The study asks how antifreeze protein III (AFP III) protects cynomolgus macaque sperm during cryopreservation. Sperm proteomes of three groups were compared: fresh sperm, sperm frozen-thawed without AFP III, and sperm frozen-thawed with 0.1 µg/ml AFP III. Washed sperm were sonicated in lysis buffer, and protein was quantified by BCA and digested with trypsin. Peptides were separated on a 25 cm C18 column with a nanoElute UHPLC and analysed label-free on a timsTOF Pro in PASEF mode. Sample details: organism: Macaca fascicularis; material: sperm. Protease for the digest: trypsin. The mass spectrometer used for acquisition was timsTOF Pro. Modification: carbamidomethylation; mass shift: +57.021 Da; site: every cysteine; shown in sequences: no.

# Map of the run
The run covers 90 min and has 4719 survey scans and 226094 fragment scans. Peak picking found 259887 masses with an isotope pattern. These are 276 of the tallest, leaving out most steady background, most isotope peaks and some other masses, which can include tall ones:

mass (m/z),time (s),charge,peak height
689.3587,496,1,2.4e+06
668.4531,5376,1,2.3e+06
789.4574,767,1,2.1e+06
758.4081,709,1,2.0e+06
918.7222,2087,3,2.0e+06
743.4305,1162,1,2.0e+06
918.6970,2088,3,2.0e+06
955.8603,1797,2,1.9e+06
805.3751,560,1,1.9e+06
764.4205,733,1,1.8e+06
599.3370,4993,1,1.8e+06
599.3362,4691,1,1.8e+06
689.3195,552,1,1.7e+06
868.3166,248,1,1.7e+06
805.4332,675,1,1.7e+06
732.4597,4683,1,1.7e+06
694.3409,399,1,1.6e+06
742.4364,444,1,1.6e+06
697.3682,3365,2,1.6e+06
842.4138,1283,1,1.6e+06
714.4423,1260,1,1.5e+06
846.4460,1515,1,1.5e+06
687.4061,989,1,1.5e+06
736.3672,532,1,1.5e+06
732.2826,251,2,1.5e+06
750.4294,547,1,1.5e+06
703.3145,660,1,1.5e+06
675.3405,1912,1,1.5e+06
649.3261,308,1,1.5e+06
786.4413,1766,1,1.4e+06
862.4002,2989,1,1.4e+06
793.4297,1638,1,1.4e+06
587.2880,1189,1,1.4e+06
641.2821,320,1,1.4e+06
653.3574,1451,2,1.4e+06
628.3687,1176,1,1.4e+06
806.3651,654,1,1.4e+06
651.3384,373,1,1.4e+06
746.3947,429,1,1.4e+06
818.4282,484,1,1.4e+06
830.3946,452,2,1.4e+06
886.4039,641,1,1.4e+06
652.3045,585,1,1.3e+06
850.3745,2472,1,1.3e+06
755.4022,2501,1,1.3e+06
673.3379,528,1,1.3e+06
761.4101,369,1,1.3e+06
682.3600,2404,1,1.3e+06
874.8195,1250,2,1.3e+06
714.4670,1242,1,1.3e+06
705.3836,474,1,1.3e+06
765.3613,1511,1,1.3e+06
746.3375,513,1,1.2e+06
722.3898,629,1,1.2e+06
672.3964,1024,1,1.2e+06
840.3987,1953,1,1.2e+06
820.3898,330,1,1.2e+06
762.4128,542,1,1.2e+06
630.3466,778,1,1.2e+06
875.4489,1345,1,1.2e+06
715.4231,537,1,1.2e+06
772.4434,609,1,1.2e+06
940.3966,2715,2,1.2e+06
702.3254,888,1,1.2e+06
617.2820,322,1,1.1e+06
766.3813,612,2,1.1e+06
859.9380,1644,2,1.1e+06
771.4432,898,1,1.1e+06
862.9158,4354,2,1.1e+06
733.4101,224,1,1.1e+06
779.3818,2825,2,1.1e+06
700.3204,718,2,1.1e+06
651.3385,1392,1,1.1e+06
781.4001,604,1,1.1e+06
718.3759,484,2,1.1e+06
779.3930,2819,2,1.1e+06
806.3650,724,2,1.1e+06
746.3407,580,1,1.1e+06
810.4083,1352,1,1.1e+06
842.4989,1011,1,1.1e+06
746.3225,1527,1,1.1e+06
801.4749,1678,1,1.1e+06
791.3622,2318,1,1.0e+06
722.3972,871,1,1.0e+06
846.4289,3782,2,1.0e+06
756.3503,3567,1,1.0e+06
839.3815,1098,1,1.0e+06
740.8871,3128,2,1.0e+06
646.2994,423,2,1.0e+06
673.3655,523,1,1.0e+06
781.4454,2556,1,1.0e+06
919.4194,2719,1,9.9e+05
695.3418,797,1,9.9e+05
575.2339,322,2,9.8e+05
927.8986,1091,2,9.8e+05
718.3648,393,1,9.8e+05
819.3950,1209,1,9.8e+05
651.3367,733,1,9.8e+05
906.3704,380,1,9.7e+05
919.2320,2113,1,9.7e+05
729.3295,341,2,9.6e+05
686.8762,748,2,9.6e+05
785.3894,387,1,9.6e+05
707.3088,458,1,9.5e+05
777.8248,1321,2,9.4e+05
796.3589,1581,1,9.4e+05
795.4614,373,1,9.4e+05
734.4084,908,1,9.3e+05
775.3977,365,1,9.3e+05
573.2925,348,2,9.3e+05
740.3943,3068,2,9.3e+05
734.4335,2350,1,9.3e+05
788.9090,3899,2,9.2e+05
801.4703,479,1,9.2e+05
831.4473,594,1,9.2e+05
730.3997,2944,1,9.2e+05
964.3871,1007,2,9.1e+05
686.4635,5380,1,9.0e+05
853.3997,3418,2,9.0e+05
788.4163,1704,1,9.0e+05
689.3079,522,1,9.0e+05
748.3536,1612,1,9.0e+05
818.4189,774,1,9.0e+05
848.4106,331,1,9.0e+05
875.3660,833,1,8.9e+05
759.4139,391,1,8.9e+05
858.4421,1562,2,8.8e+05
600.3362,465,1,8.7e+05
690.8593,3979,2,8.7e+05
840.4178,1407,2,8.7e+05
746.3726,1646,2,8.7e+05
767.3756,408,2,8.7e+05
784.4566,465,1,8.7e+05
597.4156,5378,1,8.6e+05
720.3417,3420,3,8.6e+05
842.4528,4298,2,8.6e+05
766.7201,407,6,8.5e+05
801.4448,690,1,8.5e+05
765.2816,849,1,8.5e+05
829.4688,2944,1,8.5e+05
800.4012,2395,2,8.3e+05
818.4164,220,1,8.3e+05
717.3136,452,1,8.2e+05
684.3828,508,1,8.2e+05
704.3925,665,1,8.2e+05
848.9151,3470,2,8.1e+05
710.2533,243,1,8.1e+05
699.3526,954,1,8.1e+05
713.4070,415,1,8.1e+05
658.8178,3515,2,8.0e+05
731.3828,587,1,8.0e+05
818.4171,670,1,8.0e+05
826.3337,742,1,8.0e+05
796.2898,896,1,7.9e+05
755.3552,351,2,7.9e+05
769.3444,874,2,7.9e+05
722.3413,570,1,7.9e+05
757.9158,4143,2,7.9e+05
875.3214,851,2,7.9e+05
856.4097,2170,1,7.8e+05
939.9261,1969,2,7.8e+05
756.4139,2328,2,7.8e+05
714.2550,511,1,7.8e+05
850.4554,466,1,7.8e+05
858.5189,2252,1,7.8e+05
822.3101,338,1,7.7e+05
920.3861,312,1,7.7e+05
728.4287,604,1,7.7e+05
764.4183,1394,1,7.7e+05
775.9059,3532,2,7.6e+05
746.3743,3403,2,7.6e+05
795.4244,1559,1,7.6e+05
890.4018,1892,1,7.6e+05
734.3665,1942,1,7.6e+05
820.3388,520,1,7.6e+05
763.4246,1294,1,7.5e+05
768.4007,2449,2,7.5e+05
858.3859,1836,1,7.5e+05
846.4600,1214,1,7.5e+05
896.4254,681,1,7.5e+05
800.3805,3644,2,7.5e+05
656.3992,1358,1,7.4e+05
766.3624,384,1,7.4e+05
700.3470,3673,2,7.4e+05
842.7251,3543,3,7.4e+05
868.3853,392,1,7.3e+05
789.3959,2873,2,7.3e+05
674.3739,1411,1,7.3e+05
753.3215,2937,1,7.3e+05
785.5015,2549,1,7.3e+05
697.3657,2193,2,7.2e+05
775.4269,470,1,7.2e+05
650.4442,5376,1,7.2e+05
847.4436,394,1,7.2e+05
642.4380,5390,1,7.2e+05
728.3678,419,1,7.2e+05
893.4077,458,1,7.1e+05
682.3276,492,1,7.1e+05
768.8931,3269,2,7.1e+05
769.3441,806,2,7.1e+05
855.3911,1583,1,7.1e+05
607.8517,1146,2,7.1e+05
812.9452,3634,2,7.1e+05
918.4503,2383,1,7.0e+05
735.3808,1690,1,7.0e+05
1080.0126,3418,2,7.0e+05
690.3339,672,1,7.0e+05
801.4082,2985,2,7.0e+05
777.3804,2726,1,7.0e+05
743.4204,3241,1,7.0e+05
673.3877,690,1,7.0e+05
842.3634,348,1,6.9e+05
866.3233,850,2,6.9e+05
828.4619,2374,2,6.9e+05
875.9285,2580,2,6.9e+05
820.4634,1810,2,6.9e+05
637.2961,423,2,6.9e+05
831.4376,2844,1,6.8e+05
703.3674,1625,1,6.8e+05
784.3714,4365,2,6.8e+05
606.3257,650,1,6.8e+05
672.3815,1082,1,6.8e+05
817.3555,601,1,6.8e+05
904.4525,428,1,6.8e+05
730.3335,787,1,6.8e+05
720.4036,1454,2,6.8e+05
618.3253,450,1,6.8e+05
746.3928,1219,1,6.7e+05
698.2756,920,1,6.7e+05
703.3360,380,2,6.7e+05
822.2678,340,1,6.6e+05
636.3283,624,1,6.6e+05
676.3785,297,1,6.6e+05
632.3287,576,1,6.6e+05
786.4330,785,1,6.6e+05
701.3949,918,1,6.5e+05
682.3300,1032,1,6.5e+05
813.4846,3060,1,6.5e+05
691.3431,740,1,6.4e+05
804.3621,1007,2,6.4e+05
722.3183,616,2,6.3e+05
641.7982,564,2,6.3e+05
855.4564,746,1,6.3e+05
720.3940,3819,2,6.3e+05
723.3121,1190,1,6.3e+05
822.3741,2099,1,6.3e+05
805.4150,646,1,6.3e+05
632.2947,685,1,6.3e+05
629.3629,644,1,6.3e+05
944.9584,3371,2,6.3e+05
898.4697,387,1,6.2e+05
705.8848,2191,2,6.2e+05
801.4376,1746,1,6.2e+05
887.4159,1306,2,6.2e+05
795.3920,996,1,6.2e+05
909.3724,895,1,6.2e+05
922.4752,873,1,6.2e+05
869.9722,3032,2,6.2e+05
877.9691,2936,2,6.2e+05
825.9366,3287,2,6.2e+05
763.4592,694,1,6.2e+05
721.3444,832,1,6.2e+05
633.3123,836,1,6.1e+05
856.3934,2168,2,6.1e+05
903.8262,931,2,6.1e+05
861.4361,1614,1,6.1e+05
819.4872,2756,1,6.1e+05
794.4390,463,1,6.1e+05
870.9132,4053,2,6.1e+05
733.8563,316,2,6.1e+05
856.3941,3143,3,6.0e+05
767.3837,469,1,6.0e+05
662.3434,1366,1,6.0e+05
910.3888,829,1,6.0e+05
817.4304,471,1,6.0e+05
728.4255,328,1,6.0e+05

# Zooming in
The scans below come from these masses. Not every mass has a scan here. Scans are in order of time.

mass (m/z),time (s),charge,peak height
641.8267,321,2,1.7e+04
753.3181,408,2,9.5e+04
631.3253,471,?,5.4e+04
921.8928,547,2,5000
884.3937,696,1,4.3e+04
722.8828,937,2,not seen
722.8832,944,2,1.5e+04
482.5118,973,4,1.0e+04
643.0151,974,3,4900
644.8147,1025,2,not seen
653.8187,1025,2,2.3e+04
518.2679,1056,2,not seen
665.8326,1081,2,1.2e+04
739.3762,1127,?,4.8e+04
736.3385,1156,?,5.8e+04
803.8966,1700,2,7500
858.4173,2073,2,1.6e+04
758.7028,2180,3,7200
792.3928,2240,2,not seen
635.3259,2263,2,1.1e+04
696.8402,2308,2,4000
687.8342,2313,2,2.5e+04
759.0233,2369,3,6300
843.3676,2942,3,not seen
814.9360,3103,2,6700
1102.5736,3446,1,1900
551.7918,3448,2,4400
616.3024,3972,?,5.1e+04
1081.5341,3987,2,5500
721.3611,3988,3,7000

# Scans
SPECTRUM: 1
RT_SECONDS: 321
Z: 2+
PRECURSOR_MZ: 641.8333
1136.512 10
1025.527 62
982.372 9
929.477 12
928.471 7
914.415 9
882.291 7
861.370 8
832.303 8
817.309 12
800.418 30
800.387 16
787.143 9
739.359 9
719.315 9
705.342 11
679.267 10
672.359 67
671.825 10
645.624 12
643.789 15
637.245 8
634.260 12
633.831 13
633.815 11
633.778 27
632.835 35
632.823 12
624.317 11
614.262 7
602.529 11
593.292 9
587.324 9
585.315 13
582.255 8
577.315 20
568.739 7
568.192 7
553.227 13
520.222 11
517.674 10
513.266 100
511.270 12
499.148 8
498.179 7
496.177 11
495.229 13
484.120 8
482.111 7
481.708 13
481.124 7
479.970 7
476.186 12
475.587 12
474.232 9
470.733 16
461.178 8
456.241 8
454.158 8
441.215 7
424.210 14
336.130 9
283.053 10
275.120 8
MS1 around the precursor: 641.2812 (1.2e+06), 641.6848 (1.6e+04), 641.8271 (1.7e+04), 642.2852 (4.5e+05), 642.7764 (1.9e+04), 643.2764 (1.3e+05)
Interpreted peaks: y_6 = 672.359, y_7 +Q = 800.418, y_8 +Q = 928.471, y_9 +P = 1025.527, y_9 2+ = 513.266, y_10 2+ +K = 577.315, b_5-H2O = 593.292, parent-H2O 2+ = 632.835
Suggested sequence: EKPQQSPAIER
Conf.: very high, 99%
Close rivals: n/a

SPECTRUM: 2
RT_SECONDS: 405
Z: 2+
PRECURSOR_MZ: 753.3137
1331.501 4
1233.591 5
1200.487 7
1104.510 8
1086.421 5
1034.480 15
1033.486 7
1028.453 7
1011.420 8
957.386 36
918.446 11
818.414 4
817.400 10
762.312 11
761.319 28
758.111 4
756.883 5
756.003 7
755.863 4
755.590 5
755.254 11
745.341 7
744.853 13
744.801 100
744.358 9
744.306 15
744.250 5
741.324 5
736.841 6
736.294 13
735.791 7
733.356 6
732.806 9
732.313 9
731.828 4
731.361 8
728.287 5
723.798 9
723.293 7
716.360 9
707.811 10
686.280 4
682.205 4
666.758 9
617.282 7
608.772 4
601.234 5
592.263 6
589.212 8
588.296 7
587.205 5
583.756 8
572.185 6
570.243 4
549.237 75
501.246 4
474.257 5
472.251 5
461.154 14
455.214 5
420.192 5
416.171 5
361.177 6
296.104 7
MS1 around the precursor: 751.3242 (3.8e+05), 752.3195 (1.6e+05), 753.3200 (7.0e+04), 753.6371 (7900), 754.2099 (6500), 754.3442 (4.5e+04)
Interpreted peaks: y_3 +NMR = 420.192, y_4 +E = 549.237, y_6 +PD = 761.319, b_3 +CYH = 461.154, b_4 +Q = 589.212, b_7 +RPD = 957.386, b_8 +E = 1086.421, b_9 +N = 1200.487, b_10 +M = 1331.501, y_8-NH3 = 1028.453, b_4-NH3 = 572.185, b_5-NH3 = 728.287, a_2 = 296.104, parent-H2O 2+ = 744.306, parent-NH3 2+ = 744.801, internal-PDENM = 587.205
Suggested sequence: CYHQRPDENMR
Conf.: very high, 99%
Close rivals: n/a

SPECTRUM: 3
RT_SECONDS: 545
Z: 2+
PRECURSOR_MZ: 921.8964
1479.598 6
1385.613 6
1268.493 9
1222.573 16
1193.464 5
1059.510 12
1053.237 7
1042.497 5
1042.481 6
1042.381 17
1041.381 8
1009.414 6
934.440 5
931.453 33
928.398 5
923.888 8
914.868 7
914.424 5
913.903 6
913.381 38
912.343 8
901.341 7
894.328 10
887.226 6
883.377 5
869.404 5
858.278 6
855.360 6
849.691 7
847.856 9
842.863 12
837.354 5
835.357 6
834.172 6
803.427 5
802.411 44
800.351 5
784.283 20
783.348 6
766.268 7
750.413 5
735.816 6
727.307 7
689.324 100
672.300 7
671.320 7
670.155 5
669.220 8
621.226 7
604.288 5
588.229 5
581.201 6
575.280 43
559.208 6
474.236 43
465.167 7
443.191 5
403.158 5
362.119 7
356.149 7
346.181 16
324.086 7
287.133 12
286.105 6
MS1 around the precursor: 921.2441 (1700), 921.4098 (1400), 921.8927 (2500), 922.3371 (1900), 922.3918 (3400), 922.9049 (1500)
Interpreted peaks: y_3 +GNR = 346.181, y_4 +Q = 474.236, y_5 +T = 575.280, y_6 +N = 689.324, y_7 +I = 802.411, y_8 +E = 931.453, y_9 +Q = 1059.510, y_10 +Y = 1222.573, y_14 2+ = 842.863, b_6 = 621.226, b_7 +Y = 784.283, b_8 +Q = 912.343, b_9 +E = 1041.381, b_11 +IN = 1268.493, y_6-H2O = 671.320, y_6-NH3 = 672.300, y_8-NH3 = 914.424, y_9-NH3 = 1042.497, b_4-H2O = 356.149, b_5-H2O = 443.191, b_7-H2O = 766.268, b_8-H2O = 894.328, b_13-H2O = 1479.598, parent-NH3 2+ = 913.381, internal-ASQ = 287.133, internal-CYQE = 581.201
Suggested sequence: SASQSCYQEINTQGNR
Conf.: very high, 98%
Close rivals: n/a

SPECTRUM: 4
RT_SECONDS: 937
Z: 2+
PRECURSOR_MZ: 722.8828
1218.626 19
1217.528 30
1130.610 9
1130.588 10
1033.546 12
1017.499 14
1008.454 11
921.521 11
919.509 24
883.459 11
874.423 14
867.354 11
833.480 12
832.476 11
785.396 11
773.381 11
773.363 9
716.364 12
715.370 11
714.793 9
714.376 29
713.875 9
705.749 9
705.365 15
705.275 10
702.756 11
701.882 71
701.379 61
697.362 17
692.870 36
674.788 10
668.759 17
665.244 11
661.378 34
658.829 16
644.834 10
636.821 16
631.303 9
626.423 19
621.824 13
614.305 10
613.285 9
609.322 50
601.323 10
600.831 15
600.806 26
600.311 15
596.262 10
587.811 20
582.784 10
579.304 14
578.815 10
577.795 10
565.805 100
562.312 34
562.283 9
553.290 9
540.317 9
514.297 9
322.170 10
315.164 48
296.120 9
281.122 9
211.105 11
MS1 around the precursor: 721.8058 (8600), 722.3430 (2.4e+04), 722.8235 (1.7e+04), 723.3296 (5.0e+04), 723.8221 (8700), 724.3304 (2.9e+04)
Interpreted peaks: y_5 = 562.312, y_6 +V = 661.378, y_7 +K[+43.0058] = 832.476, y_8 +S = 919.509, y_9 +N = 1033.546, y_10 +P = 1130.610, y_10 2+ = 565.805, y_11 2+ +S = 609.322, b_3 +INS = 315.164, b_6 +PNS = 613.285, b_8 +K[+43.0058]V = 883.459, y_11-H2O 2+ = 600.311, y_11-NH3 2+ = 600.806, b_2-NH3 = 211.105, b_6-NH3 = 596.262, parent-H2O 2+ = 713.875, parent-NH3 2+ = 714.376
Suggested sequence: INSPNSK[+43.0058]VNTLSK
Conf.: high, 90%
Close rivals: n/a

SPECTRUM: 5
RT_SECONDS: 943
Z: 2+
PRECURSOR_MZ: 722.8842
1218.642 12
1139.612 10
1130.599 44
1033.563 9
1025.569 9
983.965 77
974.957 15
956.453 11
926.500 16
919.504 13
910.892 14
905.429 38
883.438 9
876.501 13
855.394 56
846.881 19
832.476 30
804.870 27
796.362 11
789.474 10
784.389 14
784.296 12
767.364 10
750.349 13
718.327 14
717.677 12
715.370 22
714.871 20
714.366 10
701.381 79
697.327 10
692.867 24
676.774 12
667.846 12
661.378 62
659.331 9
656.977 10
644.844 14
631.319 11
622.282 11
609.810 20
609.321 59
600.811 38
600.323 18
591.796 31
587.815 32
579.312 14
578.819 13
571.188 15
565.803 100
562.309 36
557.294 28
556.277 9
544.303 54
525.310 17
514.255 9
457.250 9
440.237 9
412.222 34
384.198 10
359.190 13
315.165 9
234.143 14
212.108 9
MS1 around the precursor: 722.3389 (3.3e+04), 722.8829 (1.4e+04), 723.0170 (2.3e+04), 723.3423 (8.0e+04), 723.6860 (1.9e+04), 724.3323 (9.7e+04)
Same precursor as scan 4 and at about the same time. Shared peaks include scan 4's y_5, y_6, y_7, y_8, y_9, y_10, y_10 2+ and y_11 2+.
Interpreted peaks: y_2 +SK = 234.143, y_5 +NTL = 562.309, y_6 +V = 661.378, y_7 +K[+43.0058] = 832.476, y_8 +S = 919.504, y_9 +N = 1033.563, y_10 +P = 1130.599, y_10 2+ = 565.803, y_11 2+ +S = 609.321, b_3 +INS = 315.165, b_4 +P = 412.222, b_7 +NSK[+43.0058] = 784.389, b_8 +V = 883.438, y_5-H2O = 544.303, y_10-NH3 2+ = 557.294, y_11-H2O 2+ = 600.323, y_11-NH3 2+ = 600.811, b_7-NH3 = 767.364, parent-NH3 2+ = 714.366
Suggested sequence: INSPNSK[+43.0058]VNTLSK
Conf.: high, 90%
Close rivals: n/a

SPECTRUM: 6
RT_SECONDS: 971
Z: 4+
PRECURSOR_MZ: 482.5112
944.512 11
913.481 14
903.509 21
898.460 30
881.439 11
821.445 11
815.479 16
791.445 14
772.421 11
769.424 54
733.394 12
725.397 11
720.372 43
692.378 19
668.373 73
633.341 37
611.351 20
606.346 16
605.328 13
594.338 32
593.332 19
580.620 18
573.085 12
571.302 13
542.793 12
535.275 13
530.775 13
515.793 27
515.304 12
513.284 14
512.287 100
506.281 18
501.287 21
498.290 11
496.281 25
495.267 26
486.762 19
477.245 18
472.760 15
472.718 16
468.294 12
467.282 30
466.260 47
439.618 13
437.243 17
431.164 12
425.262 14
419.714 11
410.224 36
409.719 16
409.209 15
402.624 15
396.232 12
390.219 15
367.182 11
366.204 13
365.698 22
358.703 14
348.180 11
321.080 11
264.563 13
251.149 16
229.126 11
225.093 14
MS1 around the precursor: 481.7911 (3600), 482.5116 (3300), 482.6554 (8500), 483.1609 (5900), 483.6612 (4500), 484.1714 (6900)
Interpreted peaks: y_3 +HLR = 425.262, y_4 +S = 512.287, y_5 +V = 611.351, y_6 +G = 668.373, y_7 +T = 769.424, y_8 +E = 898.460, y_9 2+ +L = 506.281, b_4 = 437.243, b_7 2+ +RPE = 410.224, b_9 2+ +PL = 515.304, y_4-NH3 = 495.267, y_5-NH3 = 594.338, y_8-NH3 = 881.439, b_10-NH3 2+ = 571.302, internal-LRPE = 496.281
Suggested sequence: VSHLRPEPLETGVSHLR
Conf.: very high, 99%
Close rivals: n/a

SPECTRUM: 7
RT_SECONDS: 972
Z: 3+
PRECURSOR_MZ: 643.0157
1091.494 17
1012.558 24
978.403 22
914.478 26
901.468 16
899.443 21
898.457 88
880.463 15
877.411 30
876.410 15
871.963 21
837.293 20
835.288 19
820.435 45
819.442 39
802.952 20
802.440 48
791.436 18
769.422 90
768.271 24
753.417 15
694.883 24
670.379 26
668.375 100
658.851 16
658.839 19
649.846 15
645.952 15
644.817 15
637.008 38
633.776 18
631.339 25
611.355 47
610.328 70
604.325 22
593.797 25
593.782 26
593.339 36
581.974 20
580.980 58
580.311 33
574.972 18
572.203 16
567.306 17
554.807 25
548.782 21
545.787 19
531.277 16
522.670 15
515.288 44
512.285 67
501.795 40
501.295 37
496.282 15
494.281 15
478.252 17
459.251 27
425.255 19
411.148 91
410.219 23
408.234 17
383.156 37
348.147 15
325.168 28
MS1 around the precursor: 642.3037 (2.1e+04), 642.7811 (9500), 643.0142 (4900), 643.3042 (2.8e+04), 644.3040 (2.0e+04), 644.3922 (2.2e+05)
Same neutral mass as scan 6, at another charge and at about the same time. Shared peaks include that scan's b_7 2+, y_3, y_4, y_5, y_6, y_7 and y_8.
Interpreted peaks: y_3 +HLR = 425.255, y_4 +S = 512.285, y_5 +V = 611.355, y_6 +G = 668.375, y_7 +T = 769.422, y_8 +E = 898.457, y_10 2+ +PL = 554.807, y_14 2+ = 802.440, y_15 3+ +H = 580.980, y_16 2+ +S = 914.478, b_5 = 593.339, b_7 +PE = 819.442, b_7 2+ = 410.219, b_9 2+ +PL = 515.288, b_12 2+ +ETG = 658.851, b_15 2+ +VSH = 820.435, y_3-NH3 = 408.234, y_4-H2O = 494.281, y_8-H2O = 880.463, y_10-H2O 2+ = 545.787, y_11-H2O 2+ = 610.328, b_9-NH3 = 1012.558, b_12-H2O 2+ = 649.846, parent-H2O 3+ = 637.008, internal-LRPE = 496.282
Suggested sequence: VSHLRPEPLETGVSHLR
Conf.: very high, 99%
Close rivals: n/a

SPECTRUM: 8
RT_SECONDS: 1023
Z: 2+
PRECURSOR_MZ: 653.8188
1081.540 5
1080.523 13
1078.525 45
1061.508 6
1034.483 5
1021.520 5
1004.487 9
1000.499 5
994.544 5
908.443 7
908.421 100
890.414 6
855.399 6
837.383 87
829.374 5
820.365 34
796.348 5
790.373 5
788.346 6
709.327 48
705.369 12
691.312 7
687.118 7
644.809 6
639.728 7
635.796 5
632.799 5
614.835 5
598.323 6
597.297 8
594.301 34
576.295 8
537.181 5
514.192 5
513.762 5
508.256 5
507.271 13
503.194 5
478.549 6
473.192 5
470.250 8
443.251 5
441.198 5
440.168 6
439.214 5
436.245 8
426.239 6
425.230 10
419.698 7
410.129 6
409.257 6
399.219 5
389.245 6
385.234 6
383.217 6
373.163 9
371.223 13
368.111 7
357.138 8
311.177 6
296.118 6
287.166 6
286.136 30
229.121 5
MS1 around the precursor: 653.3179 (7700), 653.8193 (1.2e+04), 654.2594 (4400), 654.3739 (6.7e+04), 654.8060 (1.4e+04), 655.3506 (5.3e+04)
Interpreted peaks: y_5 = 507.271, y_6 +S = 594.301, y_7 +D = 709.327, y_8 +Q = 837.383, y_9 +A = 908.421, y_11 +GL = 1078.525, b_3 +DLG = 286.136, b_4 +L = 399.219, b_5 +A = 470.250, y_6-H2O = 576.295, y_7-H2O = 691.312, y_8-NH3 = 820.365, y_9-H2O = 890.414, y_10-NH3 = 1004.487, y_11-NH3 = 1061.508, a_4 = 371.223, parent-H2O 2+ = 644.809
Suggested sequence: DLGLAQDSATSTK
Conf.: very high, 99%
Close rivals: n/a

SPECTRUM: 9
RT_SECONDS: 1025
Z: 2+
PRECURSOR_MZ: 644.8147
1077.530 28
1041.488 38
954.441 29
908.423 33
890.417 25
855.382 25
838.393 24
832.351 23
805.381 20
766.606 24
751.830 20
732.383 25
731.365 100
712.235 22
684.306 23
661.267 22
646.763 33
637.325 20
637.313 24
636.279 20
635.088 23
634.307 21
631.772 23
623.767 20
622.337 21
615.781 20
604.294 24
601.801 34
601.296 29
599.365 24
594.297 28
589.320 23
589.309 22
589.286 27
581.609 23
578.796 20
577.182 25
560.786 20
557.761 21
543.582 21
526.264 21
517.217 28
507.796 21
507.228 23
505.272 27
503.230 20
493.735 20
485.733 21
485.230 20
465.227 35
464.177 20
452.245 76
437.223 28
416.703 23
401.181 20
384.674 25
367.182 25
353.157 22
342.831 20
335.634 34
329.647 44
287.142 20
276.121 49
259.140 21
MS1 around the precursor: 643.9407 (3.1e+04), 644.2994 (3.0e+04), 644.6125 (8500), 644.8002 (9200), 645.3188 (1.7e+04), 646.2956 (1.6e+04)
Interpreted peaks: none made
Suggested sequence: no peptide assigned

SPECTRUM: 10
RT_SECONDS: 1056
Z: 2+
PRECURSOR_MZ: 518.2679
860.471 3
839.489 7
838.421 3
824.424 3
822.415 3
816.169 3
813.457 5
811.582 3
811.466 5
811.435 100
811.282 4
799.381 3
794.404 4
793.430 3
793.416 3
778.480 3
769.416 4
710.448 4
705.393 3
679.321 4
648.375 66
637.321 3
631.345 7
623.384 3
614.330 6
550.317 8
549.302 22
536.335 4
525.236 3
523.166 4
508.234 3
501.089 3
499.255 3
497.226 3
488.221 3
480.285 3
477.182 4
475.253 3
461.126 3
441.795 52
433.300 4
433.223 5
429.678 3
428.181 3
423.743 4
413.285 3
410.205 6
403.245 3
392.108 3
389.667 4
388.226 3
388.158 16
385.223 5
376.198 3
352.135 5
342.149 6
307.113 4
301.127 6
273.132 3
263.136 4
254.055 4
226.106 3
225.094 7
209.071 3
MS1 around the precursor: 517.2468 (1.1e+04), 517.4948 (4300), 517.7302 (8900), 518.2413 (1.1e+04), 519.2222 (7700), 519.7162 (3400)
Interpreted peaks: none made
Suggested sequence: unidentified

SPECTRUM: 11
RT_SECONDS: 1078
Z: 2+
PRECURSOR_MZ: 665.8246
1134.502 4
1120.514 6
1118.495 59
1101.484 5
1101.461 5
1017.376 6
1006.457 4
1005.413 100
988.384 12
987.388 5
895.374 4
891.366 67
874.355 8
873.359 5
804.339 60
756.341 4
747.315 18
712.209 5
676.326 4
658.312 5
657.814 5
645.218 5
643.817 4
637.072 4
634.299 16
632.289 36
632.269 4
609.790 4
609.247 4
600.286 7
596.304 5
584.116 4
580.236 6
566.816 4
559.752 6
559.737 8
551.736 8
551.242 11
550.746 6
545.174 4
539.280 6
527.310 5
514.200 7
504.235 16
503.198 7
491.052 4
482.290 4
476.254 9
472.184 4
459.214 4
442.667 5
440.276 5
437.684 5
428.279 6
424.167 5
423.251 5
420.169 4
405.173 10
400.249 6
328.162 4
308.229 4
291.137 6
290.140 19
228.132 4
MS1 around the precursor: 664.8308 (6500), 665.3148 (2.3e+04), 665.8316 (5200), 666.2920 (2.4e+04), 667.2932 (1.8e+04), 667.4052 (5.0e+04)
Interpreted peaks: y_2 +DR = 290.140, y_3 +D = 405.173, y_4 +V = 504.235, y_6 +GA = 632.289, y_7 +N[+0.9840] = 747.315, y_8 +G = 804.339, y_9 +S = 891.366, y_10 +N = 1005.413, y_11 +I = 1118.495, y_11 2+ = 559.752, b_4 = 440.276, b_5 +S = 527.310, y_9-H2O = 873.359, y_9-NH3 = 874.355, y_9-NH3 2+ = 437.684, y_10-H2O = 987.388, y_10-NH3 = 988.384, y_11-NH3 = 1101.484, y_11-H2O 2+ = 550.746, y_11-NH3 2+ = 551.242, y_12-H2O 2+ = 600.286, b_3-H2O = 308.229, b_4-NH3 = 423.251, internal-IN = 228.132
Suggested sequence: LVINSGN[+0.9840]GAVDDR
Conf.: very high, 99%
Close rivals: n/a

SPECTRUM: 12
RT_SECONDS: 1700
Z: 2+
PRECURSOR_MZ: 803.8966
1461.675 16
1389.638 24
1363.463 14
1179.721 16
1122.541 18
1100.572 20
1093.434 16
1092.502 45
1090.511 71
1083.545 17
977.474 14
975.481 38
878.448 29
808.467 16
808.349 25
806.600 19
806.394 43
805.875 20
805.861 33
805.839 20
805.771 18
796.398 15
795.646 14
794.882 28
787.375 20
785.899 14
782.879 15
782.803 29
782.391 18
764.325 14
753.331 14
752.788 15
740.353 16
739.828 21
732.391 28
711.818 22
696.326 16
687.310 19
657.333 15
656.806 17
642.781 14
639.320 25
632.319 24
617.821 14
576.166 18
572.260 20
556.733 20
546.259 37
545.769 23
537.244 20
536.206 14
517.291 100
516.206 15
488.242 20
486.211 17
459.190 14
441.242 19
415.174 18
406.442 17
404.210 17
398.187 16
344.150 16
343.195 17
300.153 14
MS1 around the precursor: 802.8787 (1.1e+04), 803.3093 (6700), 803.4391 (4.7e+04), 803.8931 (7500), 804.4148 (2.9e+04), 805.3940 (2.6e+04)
Interpreted peaks: y_4 = 404.210, y_5 +I = 517.291, y_6 +D = 632.319, y_8 +FV = 878.448, y_11 2+ +REN = 639.320, b_8 = 975.481, b_8 2+ = 488.242, b_9 +D = 1090.511, b_12 +IAD = 1389.638, b_9-NH3 2+ = 537.244, parent-H2O 2+ = 794.882, internal-DIA = 300.153, internal-DIAD = 415.174
Suggested sequence: LTDRENFVDIADAK
Conf.: high, 90%
Close rivals: n/a

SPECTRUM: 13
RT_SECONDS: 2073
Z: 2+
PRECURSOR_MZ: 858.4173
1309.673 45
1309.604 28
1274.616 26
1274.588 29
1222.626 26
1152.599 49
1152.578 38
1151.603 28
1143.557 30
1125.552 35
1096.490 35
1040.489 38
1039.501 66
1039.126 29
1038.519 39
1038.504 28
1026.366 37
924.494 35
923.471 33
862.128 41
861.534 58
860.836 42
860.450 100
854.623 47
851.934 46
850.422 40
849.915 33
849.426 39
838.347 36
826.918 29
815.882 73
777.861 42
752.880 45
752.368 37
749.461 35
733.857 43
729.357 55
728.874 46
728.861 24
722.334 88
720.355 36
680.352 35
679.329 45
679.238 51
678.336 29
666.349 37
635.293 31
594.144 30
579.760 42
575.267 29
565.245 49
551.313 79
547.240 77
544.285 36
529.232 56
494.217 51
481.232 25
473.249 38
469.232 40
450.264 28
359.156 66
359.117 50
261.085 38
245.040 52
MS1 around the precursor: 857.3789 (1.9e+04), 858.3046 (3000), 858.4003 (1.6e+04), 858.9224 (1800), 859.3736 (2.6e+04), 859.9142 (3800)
Interpreted peaks: y_4 = 450.264, y_5 +T = 551.313, y_6 +D = 666.349, y_8 +KE = 923.471, y_9 +D = 1038.504, y_10 +L = 1151.603, y_11 +A = 1222.626, y_12 +S = 1309.673, y_13 2+ +F = 728.874, b_5 = 494.217, b_7 +AL = 678.336, y_13-NH3 2+ = 720.355, b_6-H2O = 547.240, parent-H2O 2+ = 849.426, parent-NH3 2+ = 849.915, parent-NH3 2+ 13C = 850.422
Suggested sequence: STAFSALDKEDTGFVK
Conf.: very high, 99%
Close rivals: n/a

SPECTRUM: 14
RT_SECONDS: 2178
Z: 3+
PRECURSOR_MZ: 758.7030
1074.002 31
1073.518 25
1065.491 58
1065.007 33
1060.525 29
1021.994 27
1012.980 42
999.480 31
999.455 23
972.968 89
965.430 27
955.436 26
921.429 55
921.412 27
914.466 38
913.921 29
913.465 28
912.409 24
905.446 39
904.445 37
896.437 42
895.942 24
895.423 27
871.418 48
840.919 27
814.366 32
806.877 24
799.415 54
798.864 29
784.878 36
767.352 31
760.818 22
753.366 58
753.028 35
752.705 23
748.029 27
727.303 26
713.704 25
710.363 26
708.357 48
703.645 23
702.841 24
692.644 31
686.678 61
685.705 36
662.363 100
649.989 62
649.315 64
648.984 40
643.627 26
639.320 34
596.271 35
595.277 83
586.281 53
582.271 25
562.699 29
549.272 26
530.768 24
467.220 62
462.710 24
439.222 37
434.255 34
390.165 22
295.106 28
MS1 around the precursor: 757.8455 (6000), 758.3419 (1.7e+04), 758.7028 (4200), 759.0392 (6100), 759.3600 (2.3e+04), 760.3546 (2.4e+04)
Interpreted peaks: y_4 = 434.255, y_5 +D = 549.272, y_6 +L = 662.363, y_7 +H = 799.415, y_8 +N = 913.465, y_9 +F = 1060.525, y_9 2+ = 530.768, y_15 2+ = 904.445, y_16 2+ +H = 972.968, y_16 3+ = 648.984, y_17 3+ +L = 686.678, b_4 = 467.220, b_5 +Q = 595.277, b_6 +L = 708.357, b_7 +Y = 871.418, b_8 +Q = 999.480, b_13 2+ = 806.877, y_8-NH3 = 896.437, y_10-NH3 2+ = 586.281, y_15-H2O 2+ = 895.423, y_15-NH3 2+ = 895.942, b_15-NH3 2+ = 912.409, b_16-H2O 2+ = 955.436, a_4 = 439.222, parent-H2O 3+ = 752.705, parent-NH3 3+ = 753.028, y_16 3+ 13C = 649.315, parent-NH3 3+ 13C = 753.366
Suggested sequence: SELHQLYQSQFNHLDSLSK
Conf.: very high, 99%
Close rivals: n/a

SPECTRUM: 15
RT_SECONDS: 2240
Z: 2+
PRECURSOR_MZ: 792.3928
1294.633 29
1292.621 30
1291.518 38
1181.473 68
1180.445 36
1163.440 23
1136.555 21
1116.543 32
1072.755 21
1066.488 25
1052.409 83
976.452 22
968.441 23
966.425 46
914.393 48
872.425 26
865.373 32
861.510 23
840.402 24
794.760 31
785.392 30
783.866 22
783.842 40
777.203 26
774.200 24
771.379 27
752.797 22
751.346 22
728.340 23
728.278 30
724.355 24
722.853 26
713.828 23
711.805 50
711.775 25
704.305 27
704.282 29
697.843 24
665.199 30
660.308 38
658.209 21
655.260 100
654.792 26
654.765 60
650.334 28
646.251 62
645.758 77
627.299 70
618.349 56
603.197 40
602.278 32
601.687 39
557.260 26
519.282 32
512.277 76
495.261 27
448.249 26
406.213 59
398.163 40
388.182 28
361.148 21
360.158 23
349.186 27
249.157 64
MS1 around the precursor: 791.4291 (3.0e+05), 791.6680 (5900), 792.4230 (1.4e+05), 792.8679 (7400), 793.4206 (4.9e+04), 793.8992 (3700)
Interpreted peaks: y_8 = 966.425, y_12 = 1292.621, y_13 2+ +Y = 728.340, b_3 +KYG = 349.186, b_4 +V = 448.249, b_5 +A = 519.282, b_6 +V = 618.349, b_11 = 1136.555, parent-NH3 2+ = 783.866
Suggested sequence: KYGVAVQDFAGSWR
Conf.: high, 90%
Close rivals: n/a

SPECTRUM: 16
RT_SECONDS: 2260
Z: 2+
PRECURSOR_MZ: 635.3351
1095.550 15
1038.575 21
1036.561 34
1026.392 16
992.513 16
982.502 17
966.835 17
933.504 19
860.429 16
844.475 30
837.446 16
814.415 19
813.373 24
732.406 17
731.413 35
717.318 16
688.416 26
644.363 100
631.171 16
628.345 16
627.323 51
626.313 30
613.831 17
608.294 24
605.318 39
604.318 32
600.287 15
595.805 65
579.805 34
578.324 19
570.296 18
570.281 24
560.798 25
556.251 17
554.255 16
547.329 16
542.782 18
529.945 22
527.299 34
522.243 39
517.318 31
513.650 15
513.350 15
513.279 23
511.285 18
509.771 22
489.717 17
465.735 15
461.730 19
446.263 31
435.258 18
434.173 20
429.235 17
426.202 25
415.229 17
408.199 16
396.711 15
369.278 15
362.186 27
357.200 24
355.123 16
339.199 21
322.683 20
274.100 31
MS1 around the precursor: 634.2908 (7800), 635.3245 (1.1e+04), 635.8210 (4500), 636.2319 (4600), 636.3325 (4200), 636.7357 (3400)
Interpreted peaks: y_5 = 547.329, y_6 +P = 644.363, y_7 +S = 731.413, y_8 +L = 844.475, b_5 = 426.202, b_7 +LS = 626.313, b_11 = 982.502, b_12 +L = 1095.550, y_7-H2O 2+ = 357.200, y_11-H2O 2+ = 527.299, b_7-H2O = 608.294
Suggested sequence: DT[-18.0106]GLGLSPTASLR
Conf.: low, 50%
Close rivals: D[-18.0106]TGLGLSPTASLR [very low, 35%]

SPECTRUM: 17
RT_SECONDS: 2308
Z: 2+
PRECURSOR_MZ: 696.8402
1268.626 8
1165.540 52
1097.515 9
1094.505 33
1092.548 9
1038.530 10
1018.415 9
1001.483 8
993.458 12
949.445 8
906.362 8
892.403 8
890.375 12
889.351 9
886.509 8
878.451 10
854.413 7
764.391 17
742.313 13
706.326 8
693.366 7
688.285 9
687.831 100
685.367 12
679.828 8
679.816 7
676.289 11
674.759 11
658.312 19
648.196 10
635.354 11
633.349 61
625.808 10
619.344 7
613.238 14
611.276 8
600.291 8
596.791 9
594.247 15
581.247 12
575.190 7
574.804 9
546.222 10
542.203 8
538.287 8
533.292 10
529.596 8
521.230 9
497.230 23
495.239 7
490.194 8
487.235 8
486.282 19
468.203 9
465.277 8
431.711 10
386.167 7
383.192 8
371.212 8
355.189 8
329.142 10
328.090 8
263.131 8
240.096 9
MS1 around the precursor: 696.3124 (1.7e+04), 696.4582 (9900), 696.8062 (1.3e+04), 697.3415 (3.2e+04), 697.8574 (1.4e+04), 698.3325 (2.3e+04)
Interpreted peaks: y_4 = 486.282, y_5 +F = 633.349, y_6 +M = 764.391, y_8 +DN = 993.458, y_8 2+ = 497.230, y_9 +T = 1094.505, y_10 +A = 1165.540, b_6-H2O = 611.276, b_7-H2O = 742.313, b_9-H2O = 1018.415, parent-H2O 2+ = 687.831
Suggested sequence: QVATDNMFEPLK
Conf.: very high, 99%
Close rivals: n/a

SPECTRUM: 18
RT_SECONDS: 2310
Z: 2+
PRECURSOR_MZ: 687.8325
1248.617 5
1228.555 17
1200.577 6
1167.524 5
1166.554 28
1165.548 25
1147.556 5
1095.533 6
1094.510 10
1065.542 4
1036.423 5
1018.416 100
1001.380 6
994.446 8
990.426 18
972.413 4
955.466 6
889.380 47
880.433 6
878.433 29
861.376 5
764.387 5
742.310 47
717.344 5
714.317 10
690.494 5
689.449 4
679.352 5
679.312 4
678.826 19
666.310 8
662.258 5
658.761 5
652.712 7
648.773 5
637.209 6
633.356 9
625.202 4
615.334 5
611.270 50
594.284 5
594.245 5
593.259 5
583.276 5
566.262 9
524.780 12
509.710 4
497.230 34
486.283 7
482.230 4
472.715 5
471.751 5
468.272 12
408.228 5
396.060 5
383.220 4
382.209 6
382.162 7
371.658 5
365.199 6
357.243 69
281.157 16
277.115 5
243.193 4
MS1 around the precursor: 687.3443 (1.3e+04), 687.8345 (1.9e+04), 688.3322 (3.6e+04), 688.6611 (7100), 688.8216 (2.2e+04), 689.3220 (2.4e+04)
Interpreted peaks: none made
Suggested sequence: none found

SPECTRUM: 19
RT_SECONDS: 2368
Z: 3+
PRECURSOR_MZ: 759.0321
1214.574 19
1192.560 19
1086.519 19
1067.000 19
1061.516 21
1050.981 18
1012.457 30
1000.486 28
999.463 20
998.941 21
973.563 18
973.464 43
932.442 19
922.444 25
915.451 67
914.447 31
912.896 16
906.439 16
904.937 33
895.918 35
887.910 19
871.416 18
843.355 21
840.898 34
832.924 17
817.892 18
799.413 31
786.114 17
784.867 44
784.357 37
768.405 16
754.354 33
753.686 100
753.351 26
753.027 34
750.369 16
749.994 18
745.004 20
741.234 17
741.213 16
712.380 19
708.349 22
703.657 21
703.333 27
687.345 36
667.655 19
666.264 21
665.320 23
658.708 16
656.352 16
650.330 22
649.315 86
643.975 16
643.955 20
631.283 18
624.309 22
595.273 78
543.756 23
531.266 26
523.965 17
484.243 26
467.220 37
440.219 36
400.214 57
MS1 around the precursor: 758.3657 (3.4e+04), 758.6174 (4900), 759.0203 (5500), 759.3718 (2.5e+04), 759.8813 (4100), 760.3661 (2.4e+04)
Against scan 14, the neutral mass is about 0.99 Da heavier. Shared peaks include scan 14's b_4, b_5, b_6, b_7, b_8 and y_7. Moved by the same mass, divided by the ion's charge: scan 14's y_8 to 914.447, y_9 to 1061.516, y_9 2+ to 531.266, y_15 2+ to 904.937, y_16 2+ to 973.464.
Interpreted peaks: y_7 = 799.413, y_7 2+ = 400.214, y_8 +N[+0.9840] = 914.447, y_9 +F = 1061.516, y_9 2+ = 531.266, y_13 2+ = 784.357, y_14 2+ +L = 840.898, y_15 2+ +Q = 904.937, y_16 2+ +H = 973.464, y_16 3+ = 649.315, b_4 = 467.220, b_5 +Q = 595.273, b_6 +L = 708.349, b_7 +Y = 871.416, b_8 +Q = 999.463, b_9 +S = 1086.519, b_9 2+ = 543.756, b_10 +Q = 1214.574, y_15-H2O 2+ = 895.918, b_15-NH3 2+ = 912.896, b_17-H2O 2+ = 1012.457, parent-H2O 3+ = 753.027, parent-NH3 3+ = 753.351
Suggested sequence: SELHQLYQSQFN[+0.9840]HLDSLSK
Conf.: high, 90%
Close rivals: n/a

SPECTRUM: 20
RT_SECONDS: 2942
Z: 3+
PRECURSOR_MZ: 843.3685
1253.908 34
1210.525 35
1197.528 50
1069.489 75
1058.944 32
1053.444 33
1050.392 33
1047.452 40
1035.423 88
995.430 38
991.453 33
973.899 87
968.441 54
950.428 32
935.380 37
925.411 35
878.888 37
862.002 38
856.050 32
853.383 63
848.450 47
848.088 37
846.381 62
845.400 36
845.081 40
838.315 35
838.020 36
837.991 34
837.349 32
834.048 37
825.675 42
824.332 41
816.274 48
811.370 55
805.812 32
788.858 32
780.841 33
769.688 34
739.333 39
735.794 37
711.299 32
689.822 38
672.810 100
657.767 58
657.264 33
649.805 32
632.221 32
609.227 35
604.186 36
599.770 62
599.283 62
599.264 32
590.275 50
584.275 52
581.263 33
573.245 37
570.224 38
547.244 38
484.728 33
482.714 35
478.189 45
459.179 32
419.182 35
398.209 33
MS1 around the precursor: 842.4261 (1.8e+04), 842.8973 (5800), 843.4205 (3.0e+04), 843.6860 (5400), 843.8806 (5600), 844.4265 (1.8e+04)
Interpreted peaks: y_4 = 419.182, y_5 +Q = 547.244, y_7 +NY = 824.332, y_9 +TQ = 1053.444, b_5 = 584.275, b_9 = 968.441, b_9 2+ = 484.728, b_10 +T = 1069.489, b_11 2+ +Q = 599.283, b_12 2+ +F = 672.810, b_14 2+ +MT = 788.858, b_17 2+ +QNY = 991.453, y_8-NH3 = 935.380, y_9-H2O = 1035.423, b_9-H2O = 950.428, b_11-H2O 2+ = 590.275
Suggested sequence: FHLGEPEASTQFMTQNYQDSPT
Conf.: high, 90%
Close rivals: n/a

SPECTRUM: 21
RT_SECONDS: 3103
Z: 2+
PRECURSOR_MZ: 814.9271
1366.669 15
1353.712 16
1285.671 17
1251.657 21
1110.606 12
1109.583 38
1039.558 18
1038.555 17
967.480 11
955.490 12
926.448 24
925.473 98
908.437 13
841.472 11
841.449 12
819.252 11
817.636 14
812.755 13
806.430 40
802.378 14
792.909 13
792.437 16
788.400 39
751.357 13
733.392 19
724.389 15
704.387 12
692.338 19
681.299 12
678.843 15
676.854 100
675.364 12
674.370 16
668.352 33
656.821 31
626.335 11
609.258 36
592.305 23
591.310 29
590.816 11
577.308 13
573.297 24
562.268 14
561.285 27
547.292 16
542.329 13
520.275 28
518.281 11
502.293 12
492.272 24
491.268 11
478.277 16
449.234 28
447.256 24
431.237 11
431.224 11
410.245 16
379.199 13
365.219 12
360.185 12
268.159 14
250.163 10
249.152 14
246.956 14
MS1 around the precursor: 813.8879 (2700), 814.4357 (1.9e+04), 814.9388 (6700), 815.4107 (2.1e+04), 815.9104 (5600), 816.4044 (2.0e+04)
Interpreted peaks: y_5 = 561.285, y_6 +L = 674.370, y_7 +N = 788.400, y_8 +H = 925.473, y_9 +I = 1038.555, y_10 +A = 1109.583, y_11 2+ +A = 590.816, y_12 +A = 1251.657, y_12 2+ = 626.335, y_13 2+ +T = 676.854, y_14 2+ +L = 733.392, b_4 = 449.234, b_5 +A = 520.275, b_6 +A = 591.310, b_7 +I = 704.387, b_8 +H = 841.449, b_9 +N = 955.490, b_11 2+ +LD = 592.305, b_12 2+ +E = 656.821, b_13 2+ +A = 692.338, y_8-NH3 = 908.437, y_13-NH3 2+ = 668.352, y_14-H2O 2+ = 724.389, b_3-H2O = 360.185, b_4-H2O = 431.224, b_6-H2O = 573.297, b_13-NH3 = 1366.669, parent-NH3 2+ = 806.430, internal-IHNL = 478.277, y_9 13C = 1039.558
Suggested sequence: YLTAAAIHNLDEAVK
Conf.: moderate, 70%
Close rivals: YLTAAALHNLDEAVK [very low, 30%]

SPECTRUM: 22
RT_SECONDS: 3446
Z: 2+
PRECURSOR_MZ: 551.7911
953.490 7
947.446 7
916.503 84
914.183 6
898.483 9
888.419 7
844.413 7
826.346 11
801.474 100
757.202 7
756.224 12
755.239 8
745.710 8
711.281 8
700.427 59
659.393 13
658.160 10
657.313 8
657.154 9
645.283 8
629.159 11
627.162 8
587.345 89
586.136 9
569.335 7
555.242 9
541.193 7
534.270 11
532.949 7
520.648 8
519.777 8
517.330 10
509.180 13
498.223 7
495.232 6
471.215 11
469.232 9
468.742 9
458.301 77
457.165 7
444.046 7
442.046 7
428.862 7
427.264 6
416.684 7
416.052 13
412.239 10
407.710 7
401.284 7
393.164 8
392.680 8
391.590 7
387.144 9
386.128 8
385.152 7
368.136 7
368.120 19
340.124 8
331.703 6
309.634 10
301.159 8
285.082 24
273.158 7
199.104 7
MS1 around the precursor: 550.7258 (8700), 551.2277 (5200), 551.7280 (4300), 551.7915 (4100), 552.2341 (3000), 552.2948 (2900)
Interpreted peaks: y_3 +LIR = 401.284, y_4 +G = 458.301, y_5 +E = 587.345, y_6 +I = 700.427, y_7 +T = 801.474, y_8 +D = 916.503, b_5 = 645.283, y_5-H2O = 569.335, y_8-H2O = 898.483, b_3-H2O = 385.152, b_4-H2O = 498.223
Suggested sequence: WDTIEGLIR
Conf.: very high, 99%
Close rivals: n/a

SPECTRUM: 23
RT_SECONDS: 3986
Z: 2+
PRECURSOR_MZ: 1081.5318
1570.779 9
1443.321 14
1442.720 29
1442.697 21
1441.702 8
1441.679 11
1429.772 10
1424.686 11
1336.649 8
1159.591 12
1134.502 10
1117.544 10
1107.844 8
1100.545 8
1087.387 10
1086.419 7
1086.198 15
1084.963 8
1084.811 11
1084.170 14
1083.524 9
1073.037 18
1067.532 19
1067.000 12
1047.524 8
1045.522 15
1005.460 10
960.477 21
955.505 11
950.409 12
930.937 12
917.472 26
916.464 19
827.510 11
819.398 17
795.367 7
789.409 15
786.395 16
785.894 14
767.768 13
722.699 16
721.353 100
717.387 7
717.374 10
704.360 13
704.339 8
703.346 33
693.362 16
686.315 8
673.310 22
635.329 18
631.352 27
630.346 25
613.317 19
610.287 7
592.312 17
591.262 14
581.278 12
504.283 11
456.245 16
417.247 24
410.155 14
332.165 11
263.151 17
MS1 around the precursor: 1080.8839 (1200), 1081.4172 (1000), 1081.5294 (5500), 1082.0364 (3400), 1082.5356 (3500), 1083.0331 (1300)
Interpreted peaks: y_6 = 630.346, y_7 +S = 717.387, y_9 +QA = 916.464, y_10 +E = 1045.522, y_14 = 1441.702, y_15 +E = 1570.779, y_15 2+ = 785.894, b_3 +MSL = 332.165, b_5 +IF = 592.312, b_6 +E = 721.353, b_10 = 1117.544, y_6-NH3 = 613.317, y_14-NH3 = 1424.686, b_6-H2O = 703.346, a_6 = 693.362, parent-NH3 2+ = 1073.037, internal-PATVS = 456.245, y_15 2+ 13C = 786.395
Suggested sequence: MSLIFEPADLEQASPATVSR
Conf.: high, 90%
Close rivals: n/a

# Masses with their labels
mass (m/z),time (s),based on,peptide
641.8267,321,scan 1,EKPQQSPAIER
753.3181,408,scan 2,CYHQRPDENMR
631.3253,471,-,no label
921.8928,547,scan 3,SASQSCYQEINTQGNR
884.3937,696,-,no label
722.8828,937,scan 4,INSPNSK[+43.0058]VNTLSK
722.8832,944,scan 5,INSPNSK[+43.0058]VNTLSK
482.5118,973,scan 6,VSHLRPEPLETGVSHLR
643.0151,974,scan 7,VSHLRPEPLETGVSHLR
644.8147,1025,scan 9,no label
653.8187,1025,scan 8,DLGLAQDSATSTK
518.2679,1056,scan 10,no label
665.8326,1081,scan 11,LVINSGN[+0.9840]GAVDDR
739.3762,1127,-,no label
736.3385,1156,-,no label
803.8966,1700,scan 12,LTDRENFVDIADAK
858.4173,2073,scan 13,STAFSALDKEDTGFVK
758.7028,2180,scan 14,SELHQLYQSQFNHLDSLSK
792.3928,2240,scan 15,KYGVAVQDFAGSWR
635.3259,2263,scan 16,DT[-18.0106]GLGLSPTASLR (site uncertain)
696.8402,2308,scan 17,QVATDNMFEPLK
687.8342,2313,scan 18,no label
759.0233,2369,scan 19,SELHQLYQSQFN[+0.9840]HLDSLSK
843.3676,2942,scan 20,FHLGEPEASTQFMTQNYQDSPT
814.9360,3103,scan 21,YLTAAAIHNLDEAVK (I or L uncertain)
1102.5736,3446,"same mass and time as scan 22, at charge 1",WDTIEGLIR
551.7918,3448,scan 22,WDTIEGLIR
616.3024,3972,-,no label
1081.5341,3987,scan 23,MSLIFEPADLEQASPATVSR
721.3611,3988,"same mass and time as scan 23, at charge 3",MSLIFEPADLEQASPATVSR